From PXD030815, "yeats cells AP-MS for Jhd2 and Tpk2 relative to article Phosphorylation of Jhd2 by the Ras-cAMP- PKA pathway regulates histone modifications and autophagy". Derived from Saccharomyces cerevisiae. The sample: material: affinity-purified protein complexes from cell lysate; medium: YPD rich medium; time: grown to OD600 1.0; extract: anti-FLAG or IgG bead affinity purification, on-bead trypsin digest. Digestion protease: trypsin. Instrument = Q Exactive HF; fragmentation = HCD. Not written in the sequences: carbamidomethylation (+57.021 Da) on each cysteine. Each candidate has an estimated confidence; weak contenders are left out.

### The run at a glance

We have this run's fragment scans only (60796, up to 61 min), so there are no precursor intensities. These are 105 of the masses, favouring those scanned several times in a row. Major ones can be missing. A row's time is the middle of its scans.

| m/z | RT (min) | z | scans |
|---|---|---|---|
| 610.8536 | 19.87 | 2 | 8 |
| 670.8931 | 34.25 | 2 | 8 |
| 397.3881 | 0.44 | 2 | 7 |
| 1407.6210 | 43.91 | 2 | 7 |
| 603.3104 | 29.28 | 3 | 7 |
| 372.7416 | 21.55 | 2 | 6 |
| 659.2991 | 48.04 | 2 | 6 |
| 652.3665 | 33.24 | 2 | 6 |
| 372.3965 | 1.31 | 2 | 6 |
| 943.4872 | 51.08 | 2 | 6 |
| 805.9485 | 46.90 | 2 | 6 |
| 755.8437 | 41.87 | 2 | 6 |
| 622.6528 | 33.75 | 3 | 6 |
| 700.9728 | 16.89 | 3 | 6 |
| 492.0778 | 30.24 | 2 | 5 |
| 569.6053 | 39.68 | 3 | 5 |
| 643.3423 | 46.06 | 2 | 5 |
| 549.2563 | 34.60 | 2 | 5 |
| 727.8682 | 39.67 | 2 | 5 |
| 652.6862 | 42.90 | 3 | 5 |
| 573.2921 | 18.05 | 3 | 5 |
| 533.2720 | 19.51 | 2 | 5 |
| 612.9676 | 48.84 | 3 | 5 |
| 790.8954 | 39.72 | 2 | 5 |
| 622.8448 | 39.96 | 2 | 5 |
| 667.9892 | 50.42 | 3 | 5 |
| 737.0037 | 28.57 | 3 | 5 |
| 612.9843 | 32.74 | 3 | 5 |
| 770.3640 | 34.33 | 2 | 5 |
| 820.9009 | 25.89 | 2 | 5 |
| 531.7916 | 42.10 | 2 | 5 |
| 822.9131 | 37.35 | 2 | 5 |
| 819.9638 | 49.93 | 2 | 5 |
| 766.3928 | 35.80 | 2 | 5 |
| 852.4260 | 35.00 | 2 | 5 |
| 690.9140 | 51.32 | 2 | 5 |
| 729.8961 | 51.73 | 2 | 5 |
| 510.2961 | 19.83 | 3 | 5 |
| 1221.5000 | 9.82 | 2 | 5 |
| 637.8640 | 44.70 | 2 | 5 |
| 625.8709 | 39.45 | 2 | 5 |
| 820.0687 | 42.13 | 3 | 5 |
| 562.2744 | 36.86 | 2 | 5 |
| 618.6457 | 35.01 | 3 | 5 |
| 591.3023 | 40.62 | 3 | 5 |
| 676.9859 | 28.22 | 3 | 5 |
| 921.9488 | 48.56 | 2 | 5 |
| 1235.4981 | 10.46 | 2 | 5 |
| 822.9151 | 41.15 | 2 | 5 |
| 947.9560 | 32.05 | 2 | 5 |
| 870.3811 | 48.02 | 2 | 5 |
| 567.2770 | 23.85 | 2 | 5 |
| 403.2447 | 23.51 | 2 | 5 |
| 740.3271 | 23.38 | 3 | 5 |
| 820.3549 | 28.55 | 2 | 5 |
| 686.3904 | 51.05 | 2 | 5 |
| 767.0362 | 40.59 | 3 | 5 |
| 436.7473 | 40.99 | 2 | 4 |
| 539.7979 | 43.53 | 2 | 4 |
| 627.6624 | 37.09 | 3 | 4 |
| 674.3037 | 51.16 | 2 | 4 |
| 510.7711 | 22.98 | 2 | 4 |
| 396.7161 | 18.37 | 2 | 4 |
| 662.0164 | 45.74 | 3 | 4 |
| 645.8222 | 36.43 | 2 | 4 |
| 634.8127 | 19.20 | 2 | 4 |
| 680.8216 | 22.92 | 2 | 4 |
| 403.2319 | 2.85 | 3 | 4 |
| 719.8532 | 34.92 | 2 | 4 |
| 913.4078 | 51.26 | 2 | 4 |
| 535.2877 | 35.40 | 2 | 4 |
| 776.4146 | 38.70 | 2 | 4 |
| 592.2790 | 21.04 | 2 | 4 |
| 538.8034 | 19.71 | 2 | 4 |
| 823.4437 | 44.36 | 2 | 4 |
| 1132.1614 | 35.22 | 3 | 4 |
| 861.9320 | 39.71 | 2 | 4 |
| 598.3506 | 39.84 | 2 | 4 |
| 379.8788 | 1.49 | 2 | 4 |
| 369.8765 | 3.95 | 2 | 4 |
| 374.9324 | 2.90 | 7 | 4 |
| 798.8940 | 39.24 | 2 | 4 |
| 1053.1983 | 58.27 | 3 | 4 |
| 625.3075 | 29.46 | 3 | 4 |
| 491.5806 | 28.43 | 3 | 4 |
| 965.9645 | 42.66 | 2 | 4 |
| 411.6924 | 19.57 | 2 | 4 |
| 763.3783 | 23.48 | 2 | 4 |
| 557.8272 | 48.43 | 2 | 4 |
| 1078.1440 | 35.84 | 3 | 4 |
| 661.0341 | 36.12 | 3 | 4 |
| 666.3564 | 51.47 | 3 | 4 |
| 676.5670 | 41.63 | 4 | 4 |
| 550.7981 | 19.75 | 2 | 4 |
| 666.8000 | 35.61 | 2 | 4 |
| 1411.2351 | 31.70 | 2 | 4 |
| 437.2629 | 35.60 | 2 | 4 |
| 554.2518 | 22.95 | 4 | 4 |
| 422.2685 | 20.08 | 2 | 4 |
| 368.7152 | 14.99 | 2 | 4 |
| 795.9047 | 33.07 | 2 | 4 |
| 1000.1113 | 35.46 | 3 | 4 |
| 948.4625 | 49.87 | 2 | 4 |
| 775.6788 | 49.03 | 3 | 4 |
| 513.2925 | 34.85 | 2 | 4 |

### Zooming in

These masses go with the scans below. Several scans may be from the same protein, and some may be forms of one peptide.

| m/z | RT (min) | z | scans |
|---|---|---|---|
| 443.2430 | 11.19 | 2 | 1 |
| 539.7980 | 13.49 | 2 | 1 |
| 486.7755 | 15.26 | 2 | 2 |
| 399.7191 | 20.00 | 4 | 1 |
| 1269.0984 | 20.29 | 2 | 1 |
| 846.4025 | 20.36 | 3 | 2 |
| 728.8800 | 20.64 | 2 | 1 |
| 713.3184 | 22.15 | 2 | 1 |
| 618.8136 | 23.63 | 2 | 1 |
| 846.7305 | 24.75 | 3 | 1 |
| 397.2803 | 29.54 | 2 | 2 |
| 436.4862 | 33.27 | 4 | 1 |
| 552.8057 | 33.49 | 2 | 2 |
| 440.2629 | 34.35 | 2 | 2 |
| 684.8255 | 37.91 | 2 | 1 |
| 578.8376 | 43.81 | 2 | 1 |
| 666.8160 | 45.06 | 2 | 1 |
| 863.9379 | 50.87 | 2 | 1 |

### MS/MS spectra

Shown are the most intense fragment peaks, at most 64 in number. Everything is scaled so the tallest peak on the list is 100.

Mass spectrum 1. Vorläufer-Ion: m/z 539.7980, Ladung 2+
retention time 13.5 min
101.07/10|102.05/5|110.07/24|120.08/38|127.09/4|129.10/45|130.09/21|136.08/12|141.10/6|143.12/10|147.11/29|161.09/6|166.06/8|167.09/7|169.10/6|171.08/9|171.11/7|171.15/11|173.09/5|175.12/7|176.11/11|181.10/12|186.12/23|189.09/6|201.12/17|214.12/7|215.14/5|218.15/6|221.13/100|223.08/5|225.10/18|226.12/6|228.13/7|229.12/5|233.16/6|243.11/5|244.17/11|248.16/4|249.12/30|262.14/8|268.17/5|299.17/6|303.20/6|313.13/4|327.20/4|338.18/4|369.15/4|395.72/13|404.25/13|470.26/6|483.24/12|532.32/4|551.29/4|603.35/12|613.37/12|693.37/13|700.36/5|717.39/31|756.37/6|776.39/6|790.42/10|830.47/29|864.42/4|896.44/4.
Sequence: TFINAQTGVK (secure)
Protein: 1,3-beta-glucan synthase component FKS1 (FKS1, P38631) (or a close relative)
Annotation: 147.11 is y1 +K, 303.20 is y3 +GV, 404.25 is y4 +T, 532.32 is y5 +Q, 603.35 is y6 +A, 717.39 is y7 +N, 830.47 is y8 +I, 249.12 is b2 +TF, 776.39 is b7, 129.10 is y1-H2O, 130.09 is y1-NH3, 700.36 is y7-NH3, 221.13 is a2, 228.13 is internal-IN, 101.07 is imm Q, 120.08 is imm F

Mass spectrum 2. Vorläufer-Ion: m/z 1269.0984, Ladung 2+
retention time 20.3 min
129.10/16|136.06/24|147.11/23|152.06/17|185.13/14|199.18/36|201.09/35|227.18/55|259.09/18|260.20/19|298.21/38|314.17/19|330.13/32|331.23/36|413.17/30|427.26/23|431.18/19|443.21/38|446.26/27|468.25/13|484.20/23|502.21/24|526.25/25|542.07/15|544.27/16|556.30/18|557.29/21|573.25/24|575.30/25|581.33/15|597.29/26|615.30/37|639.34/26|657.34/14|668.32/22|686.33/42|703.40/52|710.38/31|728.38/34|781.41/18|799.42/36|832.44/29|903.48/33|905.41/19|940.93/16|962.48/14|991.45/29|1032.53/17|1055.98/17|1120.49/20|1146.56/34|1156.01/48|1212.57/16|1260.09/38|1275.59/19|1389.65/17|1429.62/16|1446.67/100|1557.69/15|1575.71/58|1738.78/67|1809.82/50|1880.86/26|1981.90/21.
Sequence: ILAEETAAYEGNENEAEKEDALK (secure)
Protein: 1,3-beta-glucan synthase component FKS1 (FKS1, P38631)
Annotation: 147.11 is y1 +K, 260.20 is y2 +L, 331.23 is y3 +A, 446.26 is y4 +D, 575.30 is y5 +E, 703.40 is y6 +K, 832.44 is y7 +E, 903.48 is y8 +A, 1032.53 is y9 +E, 1146.56 is y10 +N, 1275.59 is y11 +E, 1389.65 is y12 +N, 1446.67 is y13 +G, 1575.71 is y14 +E, 1738.78 is y15 +Y, 1809.82 is y16 +A, 905.41 is y16²⁺, 1880.86 is y17 +A, 940.93 is y17²⁺, 1981.90 is y18 +T, 991.45 is y18²⁺, 1055.98 is y19²⁺ +E, 1120.49 is y20²⁺ +E, 1156.01 is y21²⁺ +A, 1212.57 is y22²⁺ +L, 227.18 is b2 +IL, 298.21 is b3 +A, 427.26 is b4 +E, 556.30 is b5 +E, 657.34 is b6 +T, 728.38 is b7 +A, 799.42 is b8 +A, 962.48 is b9 +Y, 129.10 is y1-H2O, 557.29 is y5-H2O, 686.33 is y12-H2O²⁺, 1429.62 is y13-NH3, 1557.69 is y14-H2O, 639.34 is b6-H2O, 710.38 is b7-H2O, 781.41 is b8-H2O, 199.18 is a2, 1260.09 is precursor-H2O²⁺, 185.13 is internal-LA, 201.09 is internal-AE, 259.09 is internal-EE, 314.17 is internal-LAE, 330.13 is internal-AEE, 431.18 is internal-AEET, 443.21 is internal-LAEE

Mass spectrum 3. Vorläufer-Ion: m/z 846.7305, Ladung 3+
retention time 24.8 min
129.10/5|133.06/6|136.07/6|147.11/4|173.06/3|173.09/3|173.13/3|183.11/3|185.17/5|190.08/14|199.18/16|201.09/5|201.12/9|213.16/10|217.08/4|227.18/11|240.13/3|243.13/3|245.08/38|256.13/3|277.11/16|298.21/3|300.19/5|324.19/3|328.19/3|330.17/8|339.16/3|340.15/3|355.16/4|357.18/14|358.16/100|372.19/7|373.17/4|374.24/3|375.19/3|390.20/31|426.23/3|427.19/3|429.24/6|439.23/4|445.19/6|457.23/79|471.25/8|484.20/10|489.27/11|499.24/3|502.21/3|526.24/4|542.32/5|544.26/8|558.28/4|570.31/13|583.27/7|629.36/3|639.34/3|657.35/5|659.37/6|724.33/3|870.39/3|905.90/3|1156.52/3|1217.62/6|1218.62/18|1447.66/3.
Sequence: ILAEETAAYEGN(+0.98)ENEAEKEDALK (uncertain); ILAEETAAYEGNEN(+0.98)EAEKEDALK (outside chance)
These differ only in where the modification sits.
Protein: 1,3-beta-glucan synthase component FKS1 (FKS1, P38631), if the peptide is right
Annotation for the first candidate: 147.11 is y1 +K, 1447.66 is y13, 724.33 is y13²⁺, 870.39 is y15²⁺ +YE, 905.90 is y16²⁺ +A, 1156.52 is y21²⁺, 227.18 is b2 +IL, 298.21 is b3 +A, 657.35 is b6 +EET, 129.10 is y1-H2O, 429.24 is y4-NH3, 558.28 is y5-NH3, 639.34 is b6-H2O, 199.18 is a2, 136.07 is imm Y

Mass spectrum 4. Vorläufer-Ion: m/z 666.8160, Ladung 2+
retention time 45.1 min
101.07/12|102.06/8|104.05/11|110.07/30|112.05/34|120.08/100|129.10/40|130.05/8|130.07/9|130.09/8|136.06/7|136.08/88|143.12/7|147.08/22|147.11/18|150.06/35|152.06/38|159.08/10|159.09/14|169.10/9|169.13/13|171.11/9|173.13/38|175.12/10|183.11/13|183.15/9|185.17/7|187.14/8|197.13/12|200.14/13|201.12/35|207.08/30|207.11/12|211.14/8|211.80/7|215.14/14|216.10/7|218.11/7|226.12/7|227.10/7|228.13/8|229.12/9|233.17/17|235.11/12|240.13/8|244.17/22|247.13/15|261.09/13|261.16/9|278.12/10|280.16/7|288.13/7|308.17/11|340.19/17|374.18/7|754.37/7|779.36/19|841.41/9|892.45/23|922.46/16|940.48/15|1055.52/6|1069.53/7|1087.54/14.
Sequence: GLHLNEDIYAGM (secure)
Protein: 1,3-beta-glucan synthase component FKS1 (FKS1, P38631) (or a close relative)
Annotation: 150.06 is y1 +M, 207.08 is y2 +G, 278.12 is y3 +A, 171.11 is b2 +GL, 308.17 is b3 +H, 779.36 is b7, 892.45 is b8 +I, 1055.52 is b9 +Y, 143.12 is a2, 102.06 is imm E, 104.05 is imm M, 110.07 is imm H, 136.08 is imm Y

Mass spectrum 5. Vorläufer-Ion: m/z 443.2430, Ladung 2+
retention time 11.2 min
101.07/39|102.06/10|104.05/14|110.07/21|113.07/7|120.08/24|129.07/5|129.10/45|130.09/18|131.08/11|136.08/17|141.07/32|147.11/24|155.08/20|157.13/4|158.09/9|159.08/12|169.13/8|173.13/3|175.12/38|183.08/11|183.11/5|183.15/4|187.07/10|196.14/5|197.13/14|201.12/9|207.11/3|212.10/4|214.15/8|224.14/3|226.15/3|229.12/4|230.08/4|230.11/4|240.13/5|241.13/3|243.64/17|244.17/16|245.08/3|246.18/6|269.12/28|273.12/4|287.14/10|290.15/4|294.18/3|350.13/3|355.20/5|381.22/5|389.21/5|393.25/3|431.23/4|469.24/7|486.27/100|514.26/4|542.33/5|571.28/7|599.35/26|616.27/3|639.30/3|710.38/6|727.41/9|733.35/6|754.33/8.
Sequence: GTQLPVDR (secure)
Protein: 1,3-beta-glucan synthase component FKS1 (FKS1, P38631)
Annotation: 175.12 is y1 +R, 290.15 is y2 +D, 389.21 is y3 +V, 486.27 is y4 +P, 243.64 is y4²⁺, 599.35 is y5 +L, 727.41 is y6 +Q, 159.08 is b2 +GT, 287.14 is b3 +Q, 158.09 is y1-NH3, 273.12 is y2-NH3, 469.24 is y4-NH3, 710.38 is y6-NH3, 355.20 is y6-H2O²⁺, 141.07 is b2-H2O, 269.12 is b3-H2O, 131.08 is a2, 169.13 is internal-PV-CO, 197.13 is internal-PV, 212.10 is internal-TQ-H2O, 230.11 is internal-TQ, 101.07 is imm Q

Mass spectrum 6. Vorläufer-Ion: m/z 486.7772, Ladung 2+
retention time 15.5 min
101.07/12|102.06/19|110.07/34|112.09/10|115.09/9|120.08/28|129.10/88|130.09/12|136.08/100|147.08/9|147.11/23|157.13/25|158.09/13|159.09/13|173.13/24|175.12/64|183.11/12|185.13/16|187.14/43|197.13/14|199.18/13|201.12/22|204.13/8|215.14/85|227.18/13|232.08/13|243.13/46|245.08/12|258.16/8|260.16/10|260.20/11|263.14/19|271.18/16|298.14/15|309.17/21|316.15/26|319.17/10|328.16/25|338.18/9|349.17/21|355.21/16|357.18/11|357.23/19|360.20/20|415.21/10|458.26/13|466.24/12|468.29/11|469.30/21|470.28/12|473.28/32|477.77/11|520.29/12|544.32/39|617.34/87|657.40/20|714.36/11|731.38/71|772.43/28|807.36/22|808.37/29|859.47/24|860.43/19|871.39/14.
Sequence: LSDLAIGGAR (secure)
Protein: 1,3-beta-glucan synthase component FKS1 (FKS1, P38631)
Annotation: 175.12 is y1 +R, 360.20 is y4 +GGA, 473.28 is y5 +I, 544.32 is y6 +A, 657.40 is y7 +L, 772.43 is y8 +D, 859.47 is y9 +S, 201.12 is b2 +LS, 316.15 is b3 +D, 158.09 is y1-NH3, 183.11 is b2-H2O, 298.14 is b3-H2O, 173.13 is a2, 112.09 is imm R-NH3

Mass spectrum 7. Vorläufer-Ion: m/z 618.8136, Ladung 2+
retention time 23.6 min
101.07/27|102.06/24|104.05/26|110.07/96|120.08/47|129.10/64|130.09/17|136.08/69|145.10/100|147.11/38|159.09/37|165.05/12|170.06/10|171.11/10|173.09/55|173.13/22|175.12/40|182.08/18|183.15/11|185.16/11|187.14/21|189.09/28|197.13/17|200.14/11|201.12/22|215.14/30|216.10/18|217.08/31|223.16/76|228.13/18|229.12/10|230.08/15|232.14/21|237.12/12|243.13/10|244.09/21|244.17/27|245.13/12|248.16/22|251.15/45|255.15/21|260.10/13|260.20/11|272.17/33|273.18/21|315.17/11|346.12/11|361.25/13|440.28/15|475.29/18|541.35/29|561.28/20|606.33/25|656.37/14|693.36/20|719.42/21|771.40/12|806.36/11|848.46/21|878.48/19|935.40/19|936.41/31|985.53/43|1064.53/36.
Sequence: TASEELMNTLK (secure)
Protein: Putative alanyl-tRNA editing protein alaX (YNL040W, P53960)
Annotation: 147.11 is y1 +K, 260.20 is y2 +L, 361.25 is y3 +T, 475.29 is y4 +N, 606.33 is y5 +M, 719.42 is y6 +L, 848.46 is y7 +E, 1064.53 is y9 +SE, 173.09 is b2 +TA, 129.10 is y1-H2O, 130.09 is y1-NH3, 145.10 is a2, 346.12 is internal-SEE, 102.06 is imm E, 104.05 is imm M

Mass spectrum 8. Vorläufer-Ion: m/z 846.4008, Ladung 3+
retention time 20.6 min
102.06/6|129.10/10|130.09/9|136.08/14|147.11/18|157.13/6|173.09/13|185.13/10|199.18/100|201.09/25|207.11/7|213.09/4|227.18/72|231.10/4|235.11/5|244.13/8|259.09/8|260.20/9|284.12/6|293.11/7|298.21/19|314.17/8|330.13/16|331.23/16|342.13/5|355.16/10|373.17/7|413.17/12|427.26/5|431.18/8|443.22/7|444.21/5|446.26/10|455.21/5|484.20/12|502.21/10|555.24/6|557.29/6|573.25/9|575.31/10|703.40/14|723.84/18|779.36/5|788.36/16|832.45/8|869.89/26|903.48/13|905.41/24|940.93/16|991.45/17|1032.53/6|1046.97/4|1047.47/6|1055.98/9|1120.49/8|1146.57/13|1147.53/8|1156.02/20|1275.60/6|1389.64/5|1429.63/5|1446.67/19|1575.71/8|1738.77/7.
The same neutral mass as scan 2, in a different charge state and at about the same time. The peaks in common include scan 2's y14, y15, y16²⁺, y17²⁺, y18²⁺, y19²⁺, y20²⁺ and y21²⁺.
Sequence: ILAEETAAYEGNENEAEKEDALK (secure)
Protein: 1,3-beta-glucan synthase component FKS1 (FKS1, P38631)
Annotation: 147.11 is y1 +K, 260.20 is y2 +L, 331.23 is y3 +A, 446.26 is y4 +D, 575.31 is y5 +E, 703.40 is y6 +K, 832.45 is y7 +E, 903.48 is y8 +A, 1032.53 is y9 +E, 1146.57 is y10 +N, 1275.60 is y11 +E, 1389.64 is y12 +N, 1446.67 is y13 +G, 723.84 is y13²⁺, 1575.71 is y14 +E, 788.36 is y14²⁺, 1738.77 is y15 +Y, 869.89 is y15²⁺, 905.41 is y16²⁺ +A, 940.93 is y17²⁺ +A, 991.45 is y18²⁺ +T, 1055.98 is y19²⁺ +E, 1120.49 is y20²⁺ +E, 1156.02 is y21²⁺ +A, 227.18 is b2 +IL, 298.21 is b3 +A, 427.26 is b4 +E, 129.10 is y1-H2O, 130.09 is y1-NH3, 557.29 is y5-H2O, 1429.63 is y13-NH3, 779.36 is y14-H2O²⁺, 1046.97 is y19-H2O²⁺, 199.18 is a2, 157.13 is internal-LA-CO, 173.09 is internal-TA, 185.13 is internal-LA, 201.09 is internal-AE, 207.11 is internal-AY-CO, 213.09 is internal-ET-H2O, 231.10 is internal-ET, 235.11 is internal-AY, 244.13 is internal-TAA, 259.09 is internal-EE, 293.11 is internal-YE, 314.17 is internal-LAE, 330.13 is internal-AEE, 355.16 is internal-KED-H2O, 373.17 is internal-KED, 431.18 is internal-AEET, 443.22 is internal-LAEE, 444.21 is internal-KEDA, 502.21 is internal-EKED, 102.06 is imm E, 136.08 is imm Y, 1047.47 is y19-H2O²⁺ M+1

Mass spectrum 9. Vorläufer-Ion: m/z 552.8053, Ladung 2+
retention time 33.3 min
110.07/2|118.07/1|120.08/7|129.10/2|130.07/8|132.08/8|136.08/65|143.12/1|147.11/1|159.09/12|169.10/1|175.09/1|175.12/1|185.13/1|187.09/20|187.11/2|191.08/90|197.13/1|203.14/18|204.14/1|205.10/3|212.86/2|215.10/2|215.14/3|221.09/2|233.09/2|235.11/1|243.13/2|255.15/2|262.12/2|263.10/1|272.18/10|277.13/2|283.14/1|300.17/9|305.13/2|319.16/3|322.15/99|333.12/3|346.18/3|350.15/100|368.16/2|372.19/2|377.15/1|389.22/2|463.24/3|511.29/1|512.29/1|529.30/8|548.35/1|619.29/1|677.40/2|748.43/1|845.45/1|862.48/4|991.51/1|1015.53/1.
Sequence: LENAEFLLR (probable)
Protein: 1,3-beta-glucan synthase component FKS1 (FKS1, P38631) (or a close relative)
Annotation: 175.12 is y1 +R, 548.35 is y4 +FLL, 677.40 is y5 +E, 748.43 is y6 +A, 862.48 is y7 +N, 991.51 is y8 +E, 243.13 is b2 +LE, 845.45 is y7-NH3, 215.14 is a2, 120.08 is imm F

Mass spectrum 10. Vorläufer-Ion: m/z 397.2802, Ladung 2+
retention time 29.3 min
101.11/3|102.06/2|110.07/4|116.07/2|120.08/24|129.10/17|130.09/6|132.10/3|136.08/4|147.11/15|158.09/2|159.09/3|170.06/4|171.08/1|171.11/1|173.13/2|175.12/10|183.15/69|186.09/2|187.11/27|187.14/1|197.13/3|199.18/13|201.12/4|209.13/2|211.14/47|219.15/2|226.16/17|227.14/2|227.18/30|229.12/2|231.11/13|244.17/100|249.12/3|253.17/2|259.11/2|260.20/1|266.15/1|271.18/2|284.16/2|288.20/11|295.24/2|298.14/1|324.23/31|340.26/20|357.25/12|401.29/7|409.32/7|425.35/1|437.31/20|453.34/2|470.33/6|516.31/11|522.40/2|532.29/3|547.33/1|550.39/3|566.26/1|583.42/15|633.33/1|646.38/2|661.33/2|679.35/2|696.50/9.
Sequence: PLIIIPK (secure)
Protein: 1,3-beta-glucan synthase component FKS1 (FKS1, P38631)
Annotation: 147.11 is y1 +K, 244.17 is y2 +P, 357.25 is y3 +I, 470.33 is y4 +I, 583.42 is y5 +I, 696.50 is y6 +L, 211.14 is b2 +PL, 324.23 is b3 +I, 437.31 is b4 +I, 550.39 is b5 +I, 129.10 is y1-H2O, 130.09 is y1-NH3, 226.16 is y2-H2O, 227.14 is y2-NH3, 183.15 is a2, 409.32 is a4, 522.40 is a5, 199.18 is internal-LI-CO, 227.18 is internal-LI, 340.26 is internal-LII, 453.34 is internal-LIII, 101.11 is imm K

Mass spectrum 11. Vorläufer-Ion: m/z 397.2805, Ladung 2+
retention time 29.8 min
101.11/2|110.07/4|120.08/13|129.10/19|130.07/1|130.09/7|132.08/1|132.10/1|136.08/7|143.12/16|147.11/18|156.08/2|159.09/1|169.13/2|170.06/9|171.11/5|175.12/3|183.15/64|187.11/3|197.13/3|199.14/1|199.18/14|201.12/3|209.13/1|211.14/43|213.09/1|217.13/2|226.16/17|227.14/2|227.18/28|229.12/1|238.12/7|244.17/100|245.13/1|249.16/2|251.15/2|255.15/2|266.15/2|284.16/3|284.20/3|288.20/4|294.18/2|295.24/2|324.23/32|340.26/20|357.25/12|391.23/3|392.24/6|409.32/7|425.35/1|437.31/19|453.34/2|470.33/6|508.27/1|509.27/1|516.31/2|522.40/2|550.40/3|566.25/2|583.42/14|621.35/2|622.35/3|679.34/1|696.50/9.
Same precursor as scan 10 and at about the same time. Recurring here: that scan's b4, b5, y1, y2, y3, y4, y5 and y6.
Sequence: PLIIIPK (secure)
Protein: 1,3-beta-glucan synthase component FKS1 (FKS1, P38631)
Annotation: 147.11 is y1 +K, 244.17 is y2 +P, 357.25 is y3 +I, 470.33 is y4 +I, 583.42 is y5 +I, 696.50 is y6 +L, 211.14 is b2 +PL, 324.23 is b3 +I, 437.31 is b4 +I, 550.40 is b5 +I, 129.10 is y1-H2O, 130.09 is y1-NH3, 226.16 is y2-H2O, 227.14 is y2-NH3, 183.15 is a2, 409.32 is a4, 522.40 is a5, 199.18 is internal-LI-CO, 227.18 is internal-LI, 340.26 is internal-LII, 453.34 is internal-LIII, 101.11 is imm K

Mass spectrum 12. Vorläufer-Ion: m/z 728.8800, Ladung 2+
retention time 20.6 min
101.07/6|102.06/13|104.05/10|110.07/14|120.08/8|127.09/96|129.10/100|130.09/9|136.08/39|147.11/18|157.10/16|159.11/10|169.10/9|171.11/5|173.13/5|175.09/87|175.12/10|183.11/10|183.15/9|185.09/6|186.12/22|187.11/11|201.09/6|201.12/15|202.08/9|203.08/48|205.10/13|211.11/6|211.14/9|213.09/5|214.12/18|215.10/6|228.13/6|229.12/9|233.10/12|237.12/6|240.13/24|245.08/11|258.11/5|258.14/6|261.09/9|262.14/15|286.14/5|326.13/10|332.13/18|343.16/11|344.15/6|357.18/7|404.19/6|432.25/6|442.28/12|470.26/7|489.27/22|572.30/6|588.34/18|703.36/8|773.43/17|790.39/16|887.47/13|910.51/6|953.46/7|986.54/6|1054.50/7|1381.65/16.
Sequence: NVEQVNPYAPGLR (probable)
Protein: 1,3-beta-glucan synthase component FKS1 (FKS1, P38631)
Annotation: 442.28 is y4, 773.43 is y7 +PYA, 887.47 is y8 +N, 986.54 is y9 +V, 214.12 is b2 +NV, 343.16 is b3 +E, 326.13 is b3-NH3, 186.12 is a2, 101.07 is imm Q, 102.06 is imm E, 136.08 is imm Y

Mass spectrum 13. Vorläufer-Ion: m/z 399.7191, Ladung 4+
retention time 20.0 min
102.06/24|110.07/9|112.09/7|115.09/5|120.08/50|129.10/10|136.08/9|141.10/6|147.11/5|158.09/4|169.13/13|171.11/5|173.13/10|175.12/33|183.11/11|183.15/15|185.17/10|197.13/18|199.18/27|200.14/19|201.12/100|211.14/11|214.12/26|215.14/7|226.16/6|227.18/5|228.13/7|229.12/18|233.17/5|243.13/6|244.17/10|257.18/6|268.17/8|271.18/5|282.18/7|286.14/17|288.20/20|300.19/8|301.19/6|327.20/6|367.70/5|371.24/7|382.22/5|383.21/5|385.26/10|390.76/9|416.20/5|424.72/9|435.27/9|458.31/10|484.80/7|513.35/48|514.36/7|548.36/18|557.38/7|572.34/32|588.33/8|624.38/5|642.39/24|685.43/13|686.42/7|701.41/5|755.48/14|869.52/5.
Sequence: KPHELENAEFLLR (secure)
Protein: 1,3-beta-glucan synthase component FKS1 (FKS1, P38631) (or a close relative)
Annotation: 175.12 is y1 +R, 288.20 is y2 +L, 548.36 is y4 +FL, 226.16 is b2 +KP, 367.70 is b6²⁺, 424.72 is b7²⁺ +N, 158.09 is y1-NH3, 271.18 is y2-NH3, 416.20 is b7-NH3²⁺, 102.06 is imm E, 110.07 is imm H, 112.09 is imm R-NH3, 120.08 is imm F

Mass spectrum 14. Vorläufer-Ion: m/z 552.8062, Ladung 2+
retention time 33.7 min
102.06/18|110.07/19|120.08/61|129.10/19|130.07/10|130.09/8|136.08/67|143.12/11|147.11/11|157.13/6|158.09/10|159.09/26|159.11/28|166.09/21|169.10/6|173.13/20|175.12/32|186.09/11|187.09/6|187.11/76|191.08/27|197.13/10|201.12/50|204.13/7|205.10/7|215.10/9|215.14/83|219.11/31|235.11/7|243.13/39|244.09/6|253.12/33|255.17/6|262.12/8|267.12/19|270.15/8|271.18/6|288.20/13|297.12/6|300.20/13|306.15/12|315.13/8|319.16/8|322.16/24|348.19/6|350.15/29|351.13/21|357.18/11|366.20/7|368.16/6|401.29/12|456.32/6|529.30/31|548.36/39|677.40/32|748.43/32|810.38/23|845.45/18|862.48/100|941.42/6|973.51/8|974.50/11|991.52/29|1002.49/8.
Same precursor as scan 9 and at about the same time. Recurring here: that scan's b2, y1, y4, y5, y6, y7 and y8.
Sequence: LENAEFLLR (secure)
Protein: 1,3-beta-glucan synthase component FKS1 (FKS1, P38631) (or a close relative)
Annotation: 175.12 is y1 +R, 288.20 is y2 +L, 401.29 is y3 +L, 548.36 is y4 +F, 677.40 is y5 +E, 748.43 is y6 +A, 862.48 is y7 +N, 991.52 is y8 +E, 243.13 is b2 +LE, 357.18 is b3 +N, 158.09 is y1-NH3, 271.18 is y2-NH3, 845.45 is y7-NH3, 973.51 is y8-H2O, 974.50 is y8-NH3, 215.14 is a2, 186.09 is internal-NA, 244.09 is internal-EN, 297.12 is internal-ENA-H2O, 315.13 is internal-ENA, 102.06 is imm E, 120.08 is imm F

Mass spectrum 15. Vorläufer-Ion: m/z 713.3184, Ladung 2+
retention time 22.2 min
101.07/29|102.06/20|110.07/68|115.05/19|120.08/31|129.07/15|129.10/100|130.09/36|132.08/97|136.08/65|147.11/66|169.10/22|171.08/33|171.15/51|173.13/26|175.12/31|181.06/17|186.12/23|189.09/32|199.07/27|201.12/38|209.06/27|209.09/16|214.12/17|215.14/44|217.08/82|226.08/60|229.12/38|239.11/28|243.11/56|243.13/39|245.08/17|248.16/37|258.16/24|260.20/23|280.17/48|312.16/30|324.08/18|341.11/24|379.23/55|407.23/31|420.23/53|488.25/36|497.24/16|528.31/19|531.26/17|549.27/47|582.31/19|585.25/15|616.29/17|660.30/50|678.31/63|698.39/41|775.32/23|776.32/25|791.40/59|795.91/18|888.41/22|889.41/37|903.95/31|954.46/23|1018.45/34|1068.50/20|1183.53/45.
Sequence: NQDNYLEECLK (secure)
Protein: 1,3-beta-glucan synthase component FKS1 (FKS1, P38631) (or a close relative)
Annotation: 147.11 is y1 +K, 260.20 is y2 +L, 420.23 is y3 +C, 549.27 is y4 +E, 678.31 is y5 +E, 791.40 is y6 +L, 954.46 is y7 +Y, 1068.50 is y8 +N, 1183.53 is y9 +D, 243.11 is b2 +NQ, 129.10 is y1-H2O, 130.09 is y1-NH3, 531.26 is y4-H2O, 660.30 is y5-H2O, 226.08 is b2-NH3, 341.11 is b3-NH3, 101.07 is imm Q, 102.06 is imm E, 136.08 is imm Y

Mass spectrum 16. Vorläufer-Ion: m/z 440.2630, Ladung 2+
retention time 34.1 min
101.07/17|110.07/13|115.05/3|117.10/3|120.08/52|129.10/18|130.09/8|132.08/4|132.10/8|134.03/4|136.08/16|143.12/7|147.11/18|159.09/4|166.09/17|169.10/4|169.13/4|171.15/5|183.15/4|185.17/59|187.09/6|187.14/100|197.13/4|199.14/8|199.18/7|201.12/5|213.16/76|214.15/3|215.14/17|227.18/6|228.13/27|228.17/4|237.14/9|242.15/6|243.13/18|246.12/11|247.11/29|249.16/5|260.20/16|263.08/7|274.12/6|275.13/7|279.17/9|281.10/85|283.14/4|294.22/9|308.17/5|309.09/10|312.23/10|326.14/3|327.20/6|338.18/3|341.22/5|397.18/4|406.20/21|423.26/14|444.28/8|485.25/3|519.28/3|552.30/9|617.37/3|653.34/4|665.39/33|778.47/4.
Sequence: TLLEYLK (secure)
Protein: 1,3-beta-glucan synthase component FKS1 (FKS1, P38631) (or a close relative)
Annotation: 147.11 is y1 +K, 260.20 is y2 +L, 423.26 is y3 +Y, 552.30 is y4 +E, 665.39 is y5 +L, 778.47 is y6 +L, 215.14 is b2 +TL, 129.10 is y1-H2O, 130.09 is y1-NH3, 197.13 is b2-H2O, 187.14 is a2, 406.20 is internal-LEY, 519.28 is internal-LLEY, 136.08 is imm Y

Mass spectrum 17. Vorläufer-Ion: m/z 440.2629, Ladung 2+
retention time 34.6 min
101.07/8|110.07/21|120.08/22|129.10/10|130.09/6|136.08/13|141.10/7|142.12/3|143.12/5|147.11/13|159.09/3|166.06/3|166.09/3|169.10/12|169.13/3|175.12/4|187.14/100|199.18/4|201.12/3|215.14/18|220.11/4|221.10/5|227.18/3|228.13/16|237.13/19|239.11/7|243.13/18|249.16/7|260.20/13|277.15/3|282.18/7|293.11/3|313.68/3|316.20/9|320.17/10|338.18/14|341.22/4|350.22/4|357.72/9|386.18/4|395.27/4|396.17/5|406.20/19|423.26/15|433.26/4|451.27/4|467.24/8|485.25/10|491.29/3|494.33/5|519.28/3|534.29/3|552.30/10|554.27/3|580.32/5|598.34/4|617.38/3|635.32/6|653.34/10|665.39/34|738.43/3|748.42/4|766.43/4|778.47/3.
Same precursor as scan 16 and at about the same time. Recurring here: scan 16's b2, y1, y2, y3, y4, y5 and y6.
Sequence: TLLEYLK (secure)
Protein: 1,3-beta-glucan synthase component FKS1 (FKS1, P38631) (or a close relative)
Annotation: 147.11 is y1 +K, 260.20 is y2 +L, 423.26 is y3 +Y, 552.30 is y4 +E, 665.39 is y5 +L, 778.47 is y6 +L, 215.14 is b2 +TL, 129.10 is y1-H2O, 130.09 is y1-NH3, 187.14 is a2, 406.20 is internal-LEY, 519.28 is internal-LLEY, 136.08 is imm Y

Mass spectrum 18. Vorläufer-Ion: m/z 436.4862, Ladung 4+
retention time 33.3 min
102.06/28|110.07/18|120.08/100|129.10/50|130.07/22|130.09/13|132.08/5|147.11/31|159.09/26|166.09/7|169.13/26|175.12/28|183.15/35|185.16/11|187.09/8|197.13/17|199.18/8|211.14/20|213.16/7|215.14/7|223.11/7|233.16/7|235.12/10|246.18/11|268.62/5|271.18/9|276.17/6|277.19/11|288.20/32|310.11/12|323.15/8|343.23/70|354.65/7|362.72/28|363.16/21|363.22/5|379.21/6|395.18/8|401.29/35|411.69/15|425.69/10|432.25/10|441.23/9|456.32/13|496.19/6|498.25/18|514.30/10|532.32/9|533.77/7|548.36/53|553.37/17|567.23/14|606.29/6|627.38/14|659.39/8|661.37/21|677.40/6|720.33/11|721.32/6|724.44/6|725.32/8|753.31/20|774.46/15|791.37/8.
Compared with scan 13, this peptide measures about 147.07 Da heavier. Shared peaks include scan 13's y1, y2 and y4. Shifted by that mass, divided by the ion's charge: scan 13's b6²⁺ to 441.23 (b7²⁺ here), b7²⁺ to 498.25 (b8²⁺ here).
Sequence: FKPHELENAEFLLR (secure)
Protein: 1,3-beta-glucan synthase component FKS1 (FKS1, P38631) (or a close relative)
Annotation: 175.12 is y1 +R, 288.20 is y2 +L, 401.29 is y3 +L, 548.36 is y4 +F, 677.40 is y5 +E, 276.17 is b2 +FK, 441.23 is b7²⁺, 498.25 is b8²⁺ +N, 533.77 is b9²⁺ +A, 271.18 is y2-NH3, 659.39 is y5-H2O, 363.22 is internal-KPH, 720.33 is internal-PHELEN, 102.06 is imm E, 110.07 is imm H, 120.08 is imm F

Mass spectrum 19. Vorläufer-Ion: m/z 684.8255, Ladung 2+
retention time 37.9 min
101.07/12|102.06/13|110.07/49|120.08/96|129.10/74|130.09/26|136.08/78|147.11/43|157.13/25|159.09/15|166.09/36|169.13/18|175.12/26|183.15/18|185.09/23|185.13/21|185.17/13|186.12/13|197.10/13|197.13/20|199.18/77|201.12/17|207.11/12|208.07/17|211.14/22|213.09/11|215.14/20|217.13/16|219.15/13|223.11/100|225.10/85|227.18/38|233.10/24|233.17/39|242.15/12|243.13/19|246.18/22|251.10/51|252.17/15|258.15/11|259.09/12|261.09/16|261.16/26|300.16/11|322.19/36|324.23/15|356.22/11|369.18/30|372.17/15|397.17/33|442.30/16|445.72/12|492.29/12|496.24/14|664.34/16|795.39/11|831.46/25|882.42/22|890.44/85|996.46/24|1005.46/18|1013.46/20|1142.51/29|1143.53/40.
Sequence: SYIDPEINDFR (secure)
Protein: V-type proton ATPase subunit D (VMA8, P32610)
Annotation: 175.12 is y1 +R, 322.19 is y2 +F, 664.34 is y5 +IND, 890.44 is y7 +PE, 445.72 is y7²⁺, 1005.46 is y8 +D, 251.10 is b2 +SY, 233.10 is b2-H2O, 223.11 is a2, 102.06 is imm E, 120.08 is imm F, 136.08 is imm Y

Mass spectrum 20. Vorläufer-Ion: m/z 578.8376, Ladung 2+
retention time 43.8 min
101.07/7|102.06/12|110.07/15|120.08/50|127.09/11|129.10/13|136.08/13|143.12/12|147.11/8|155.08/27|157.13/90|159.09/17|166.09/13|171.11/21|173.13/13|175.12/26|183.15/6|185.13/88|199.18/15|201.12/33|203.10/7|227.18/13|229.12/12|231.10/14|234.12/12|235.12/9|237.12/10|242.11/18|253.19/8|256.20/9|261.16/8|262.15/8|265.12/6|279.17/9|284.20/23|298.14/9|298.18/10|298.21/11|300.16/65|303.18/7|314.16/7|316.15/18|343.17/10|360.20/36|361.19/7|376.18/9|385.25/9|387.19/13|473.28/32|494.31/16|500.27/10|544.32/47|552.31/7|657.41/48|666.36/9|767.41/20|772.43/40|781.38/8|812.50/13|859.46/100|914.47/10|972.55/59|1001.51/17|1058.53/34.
Compared with scan 6, this peptide measures about 184.12 Da heavier. The peaks in common include that scan's y1, y4, y5, y6, y7, y8 and y9. Moved by the same mass: scan 6's b2 to 385.25 (b4 here), b3 to 500.27 (b5 here).
Sequence: ALLSDLAIGGAR (secure)
Protein: 1,3-beta-glucan synthase component FKS1 (FKS1, P38631)
Annotation: 175.12 is y1 +R, 303.18 is y3 +GA, 360.20 is y4 +G, 473.28 is y5 +I, 544.32 is y6 +A, 657.41 is y7 +L, 772.43 is y8 +D, 859.46 is y9 +S, 972.55 is y10 +L, 185.13 is b2 +AL, 298.21 is b3 +L, 385.25 is b4 +S, 500.27 is b5 +D, 343.17 is y4-NH3, 157.13 is a2, 143.12 is internal-IG-CO, 171.11 is internal-IG, 173.13 is internal-LS-CO, 199.18 is internal-LL-CO, 201.12 is internal-LS, 227.18 is internal-LL, 229.12 is internal-DL, 298.14 is internal-LSD-H2O, 300.16 is internal-DLA, 316.15 is internal-LSD, 387.19 is internal-SDLA

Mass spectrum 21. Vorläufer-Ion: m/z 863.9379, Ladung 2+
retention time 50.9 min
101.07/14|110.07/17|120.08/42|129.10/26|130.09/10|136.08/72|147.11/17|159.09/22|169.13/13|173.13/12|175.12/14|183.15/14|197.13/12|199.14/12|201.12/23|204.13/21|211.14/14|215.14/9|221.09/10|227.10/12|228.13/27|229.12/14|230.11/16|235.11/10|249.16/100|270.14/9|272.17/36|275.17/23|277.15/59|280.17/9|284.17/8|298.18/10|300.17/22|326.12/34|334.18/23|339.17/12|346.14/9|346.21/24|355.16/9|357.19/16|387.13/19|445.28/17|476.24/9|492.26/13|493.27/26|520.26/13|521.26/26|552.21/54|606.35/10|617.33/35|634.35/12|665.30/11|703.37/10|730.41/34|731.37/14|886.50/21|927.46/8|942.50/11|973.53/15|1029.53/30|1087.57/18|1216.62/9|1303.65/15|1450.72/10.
Sequence: YIFSENSGVLGDVAAGK (secure)
Protein: 1,3-beta-glucan synthase component FKS1 (FKS1, P38631) (or a close relative)
Annotation: 147.11 is y1 +K, 204.13 is y2 +G, 275.17 is y3 +A, 346.21 is y4 +A, 445.28 is y5 +V, 617.33 is y7 +GD, 730.41 is y8 +L, 886.50 is y10 +GV, 973.53 is y11 +S, 1087.57 is y12 +N, 1216.62 is y13 +E, 1303.65 is y14 +S, 1450.72 is y15 +F, 277.15 is b2 +YI, 129.10 is y1-H2O, 130.09 is y1-NH3, 249.16 is a2, 235.11 is internal-FS, 120.08 is imm F, 136.08 is imm Y

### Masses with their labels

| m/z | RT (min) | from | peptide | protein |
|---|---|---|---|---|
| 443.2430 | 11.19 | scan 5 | GTQLPVDR | FKS1 |
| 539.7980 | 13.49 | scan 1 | TFINAQTGVK | FKS1 (or a close relative) |
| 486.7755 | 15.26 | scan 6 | LSDLAIGGAR | FKS1 |
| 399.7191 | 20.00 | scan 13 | KPHELENAEFLLR | FKS1 (or a close relative) |
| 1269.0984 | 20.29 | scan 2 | ILAEETAAYEGNENEAEKEDALK | FKS1 |
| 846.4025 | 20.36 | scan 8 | ILAEETAAYEGNENEAEKEDALK | FKS1 |
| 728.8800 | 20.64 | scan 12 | NVEQVNPYAPGLR | FKS1 |
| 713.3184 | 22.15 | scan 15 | NQDNYLEECLK | FKS1 (or a close relative) |
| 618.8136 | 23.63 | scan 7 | TASEELMNTLK | YNL040W |
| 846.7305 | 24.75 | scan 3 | ILAEETAAYEGN(+0.98)ENEAEKEDALK (only a guess) | FKS1, if the peptide is right |
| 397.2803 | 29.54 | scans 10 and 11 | PLIIIPK | FKS1 |
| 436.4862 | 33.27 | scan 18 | FKPHELENAEFLLR | FKS1 (or a close relative) |
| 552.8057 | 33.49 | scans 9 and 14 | LENAEFLLR | FKS1 (or a close relative) |
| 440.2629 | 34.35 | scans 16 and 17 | TLLEYLK | FKS1 (or a close relative) |
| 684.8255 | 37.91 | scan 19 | SYIDPEINDFR | VMA8 |
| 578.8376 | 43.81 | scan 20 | ALLSDLAIGGAR | FKS1 |
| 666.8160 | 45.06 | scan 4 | GLHLNEDIYAGM | FKS1 (or a close relative) |
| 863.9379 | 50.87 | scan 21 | YIFSENSGVLGDVAAGK | FKS1 (or a close relative) |

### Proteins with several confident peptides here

- Scans 1, 2, 4, 5, 6, 8, 9, 10, 11, 12, 13, 14, 15, 16, 17, 18, 20 and 21: 14 peptides of 1,3-beta-glucan synthase component FKS1 (FKS1, P38631). These scans cover residues 871-877, 893-915, 1010-1023, 1104-1114, 1126-1138, 1156-1172, 1216-1227, 1279-1286, 1412-1423, 1580-1589 and 1756-1762 of its 1876 residues. 8 of the peptides could also come from a close relative. Scan 3 may belong here too.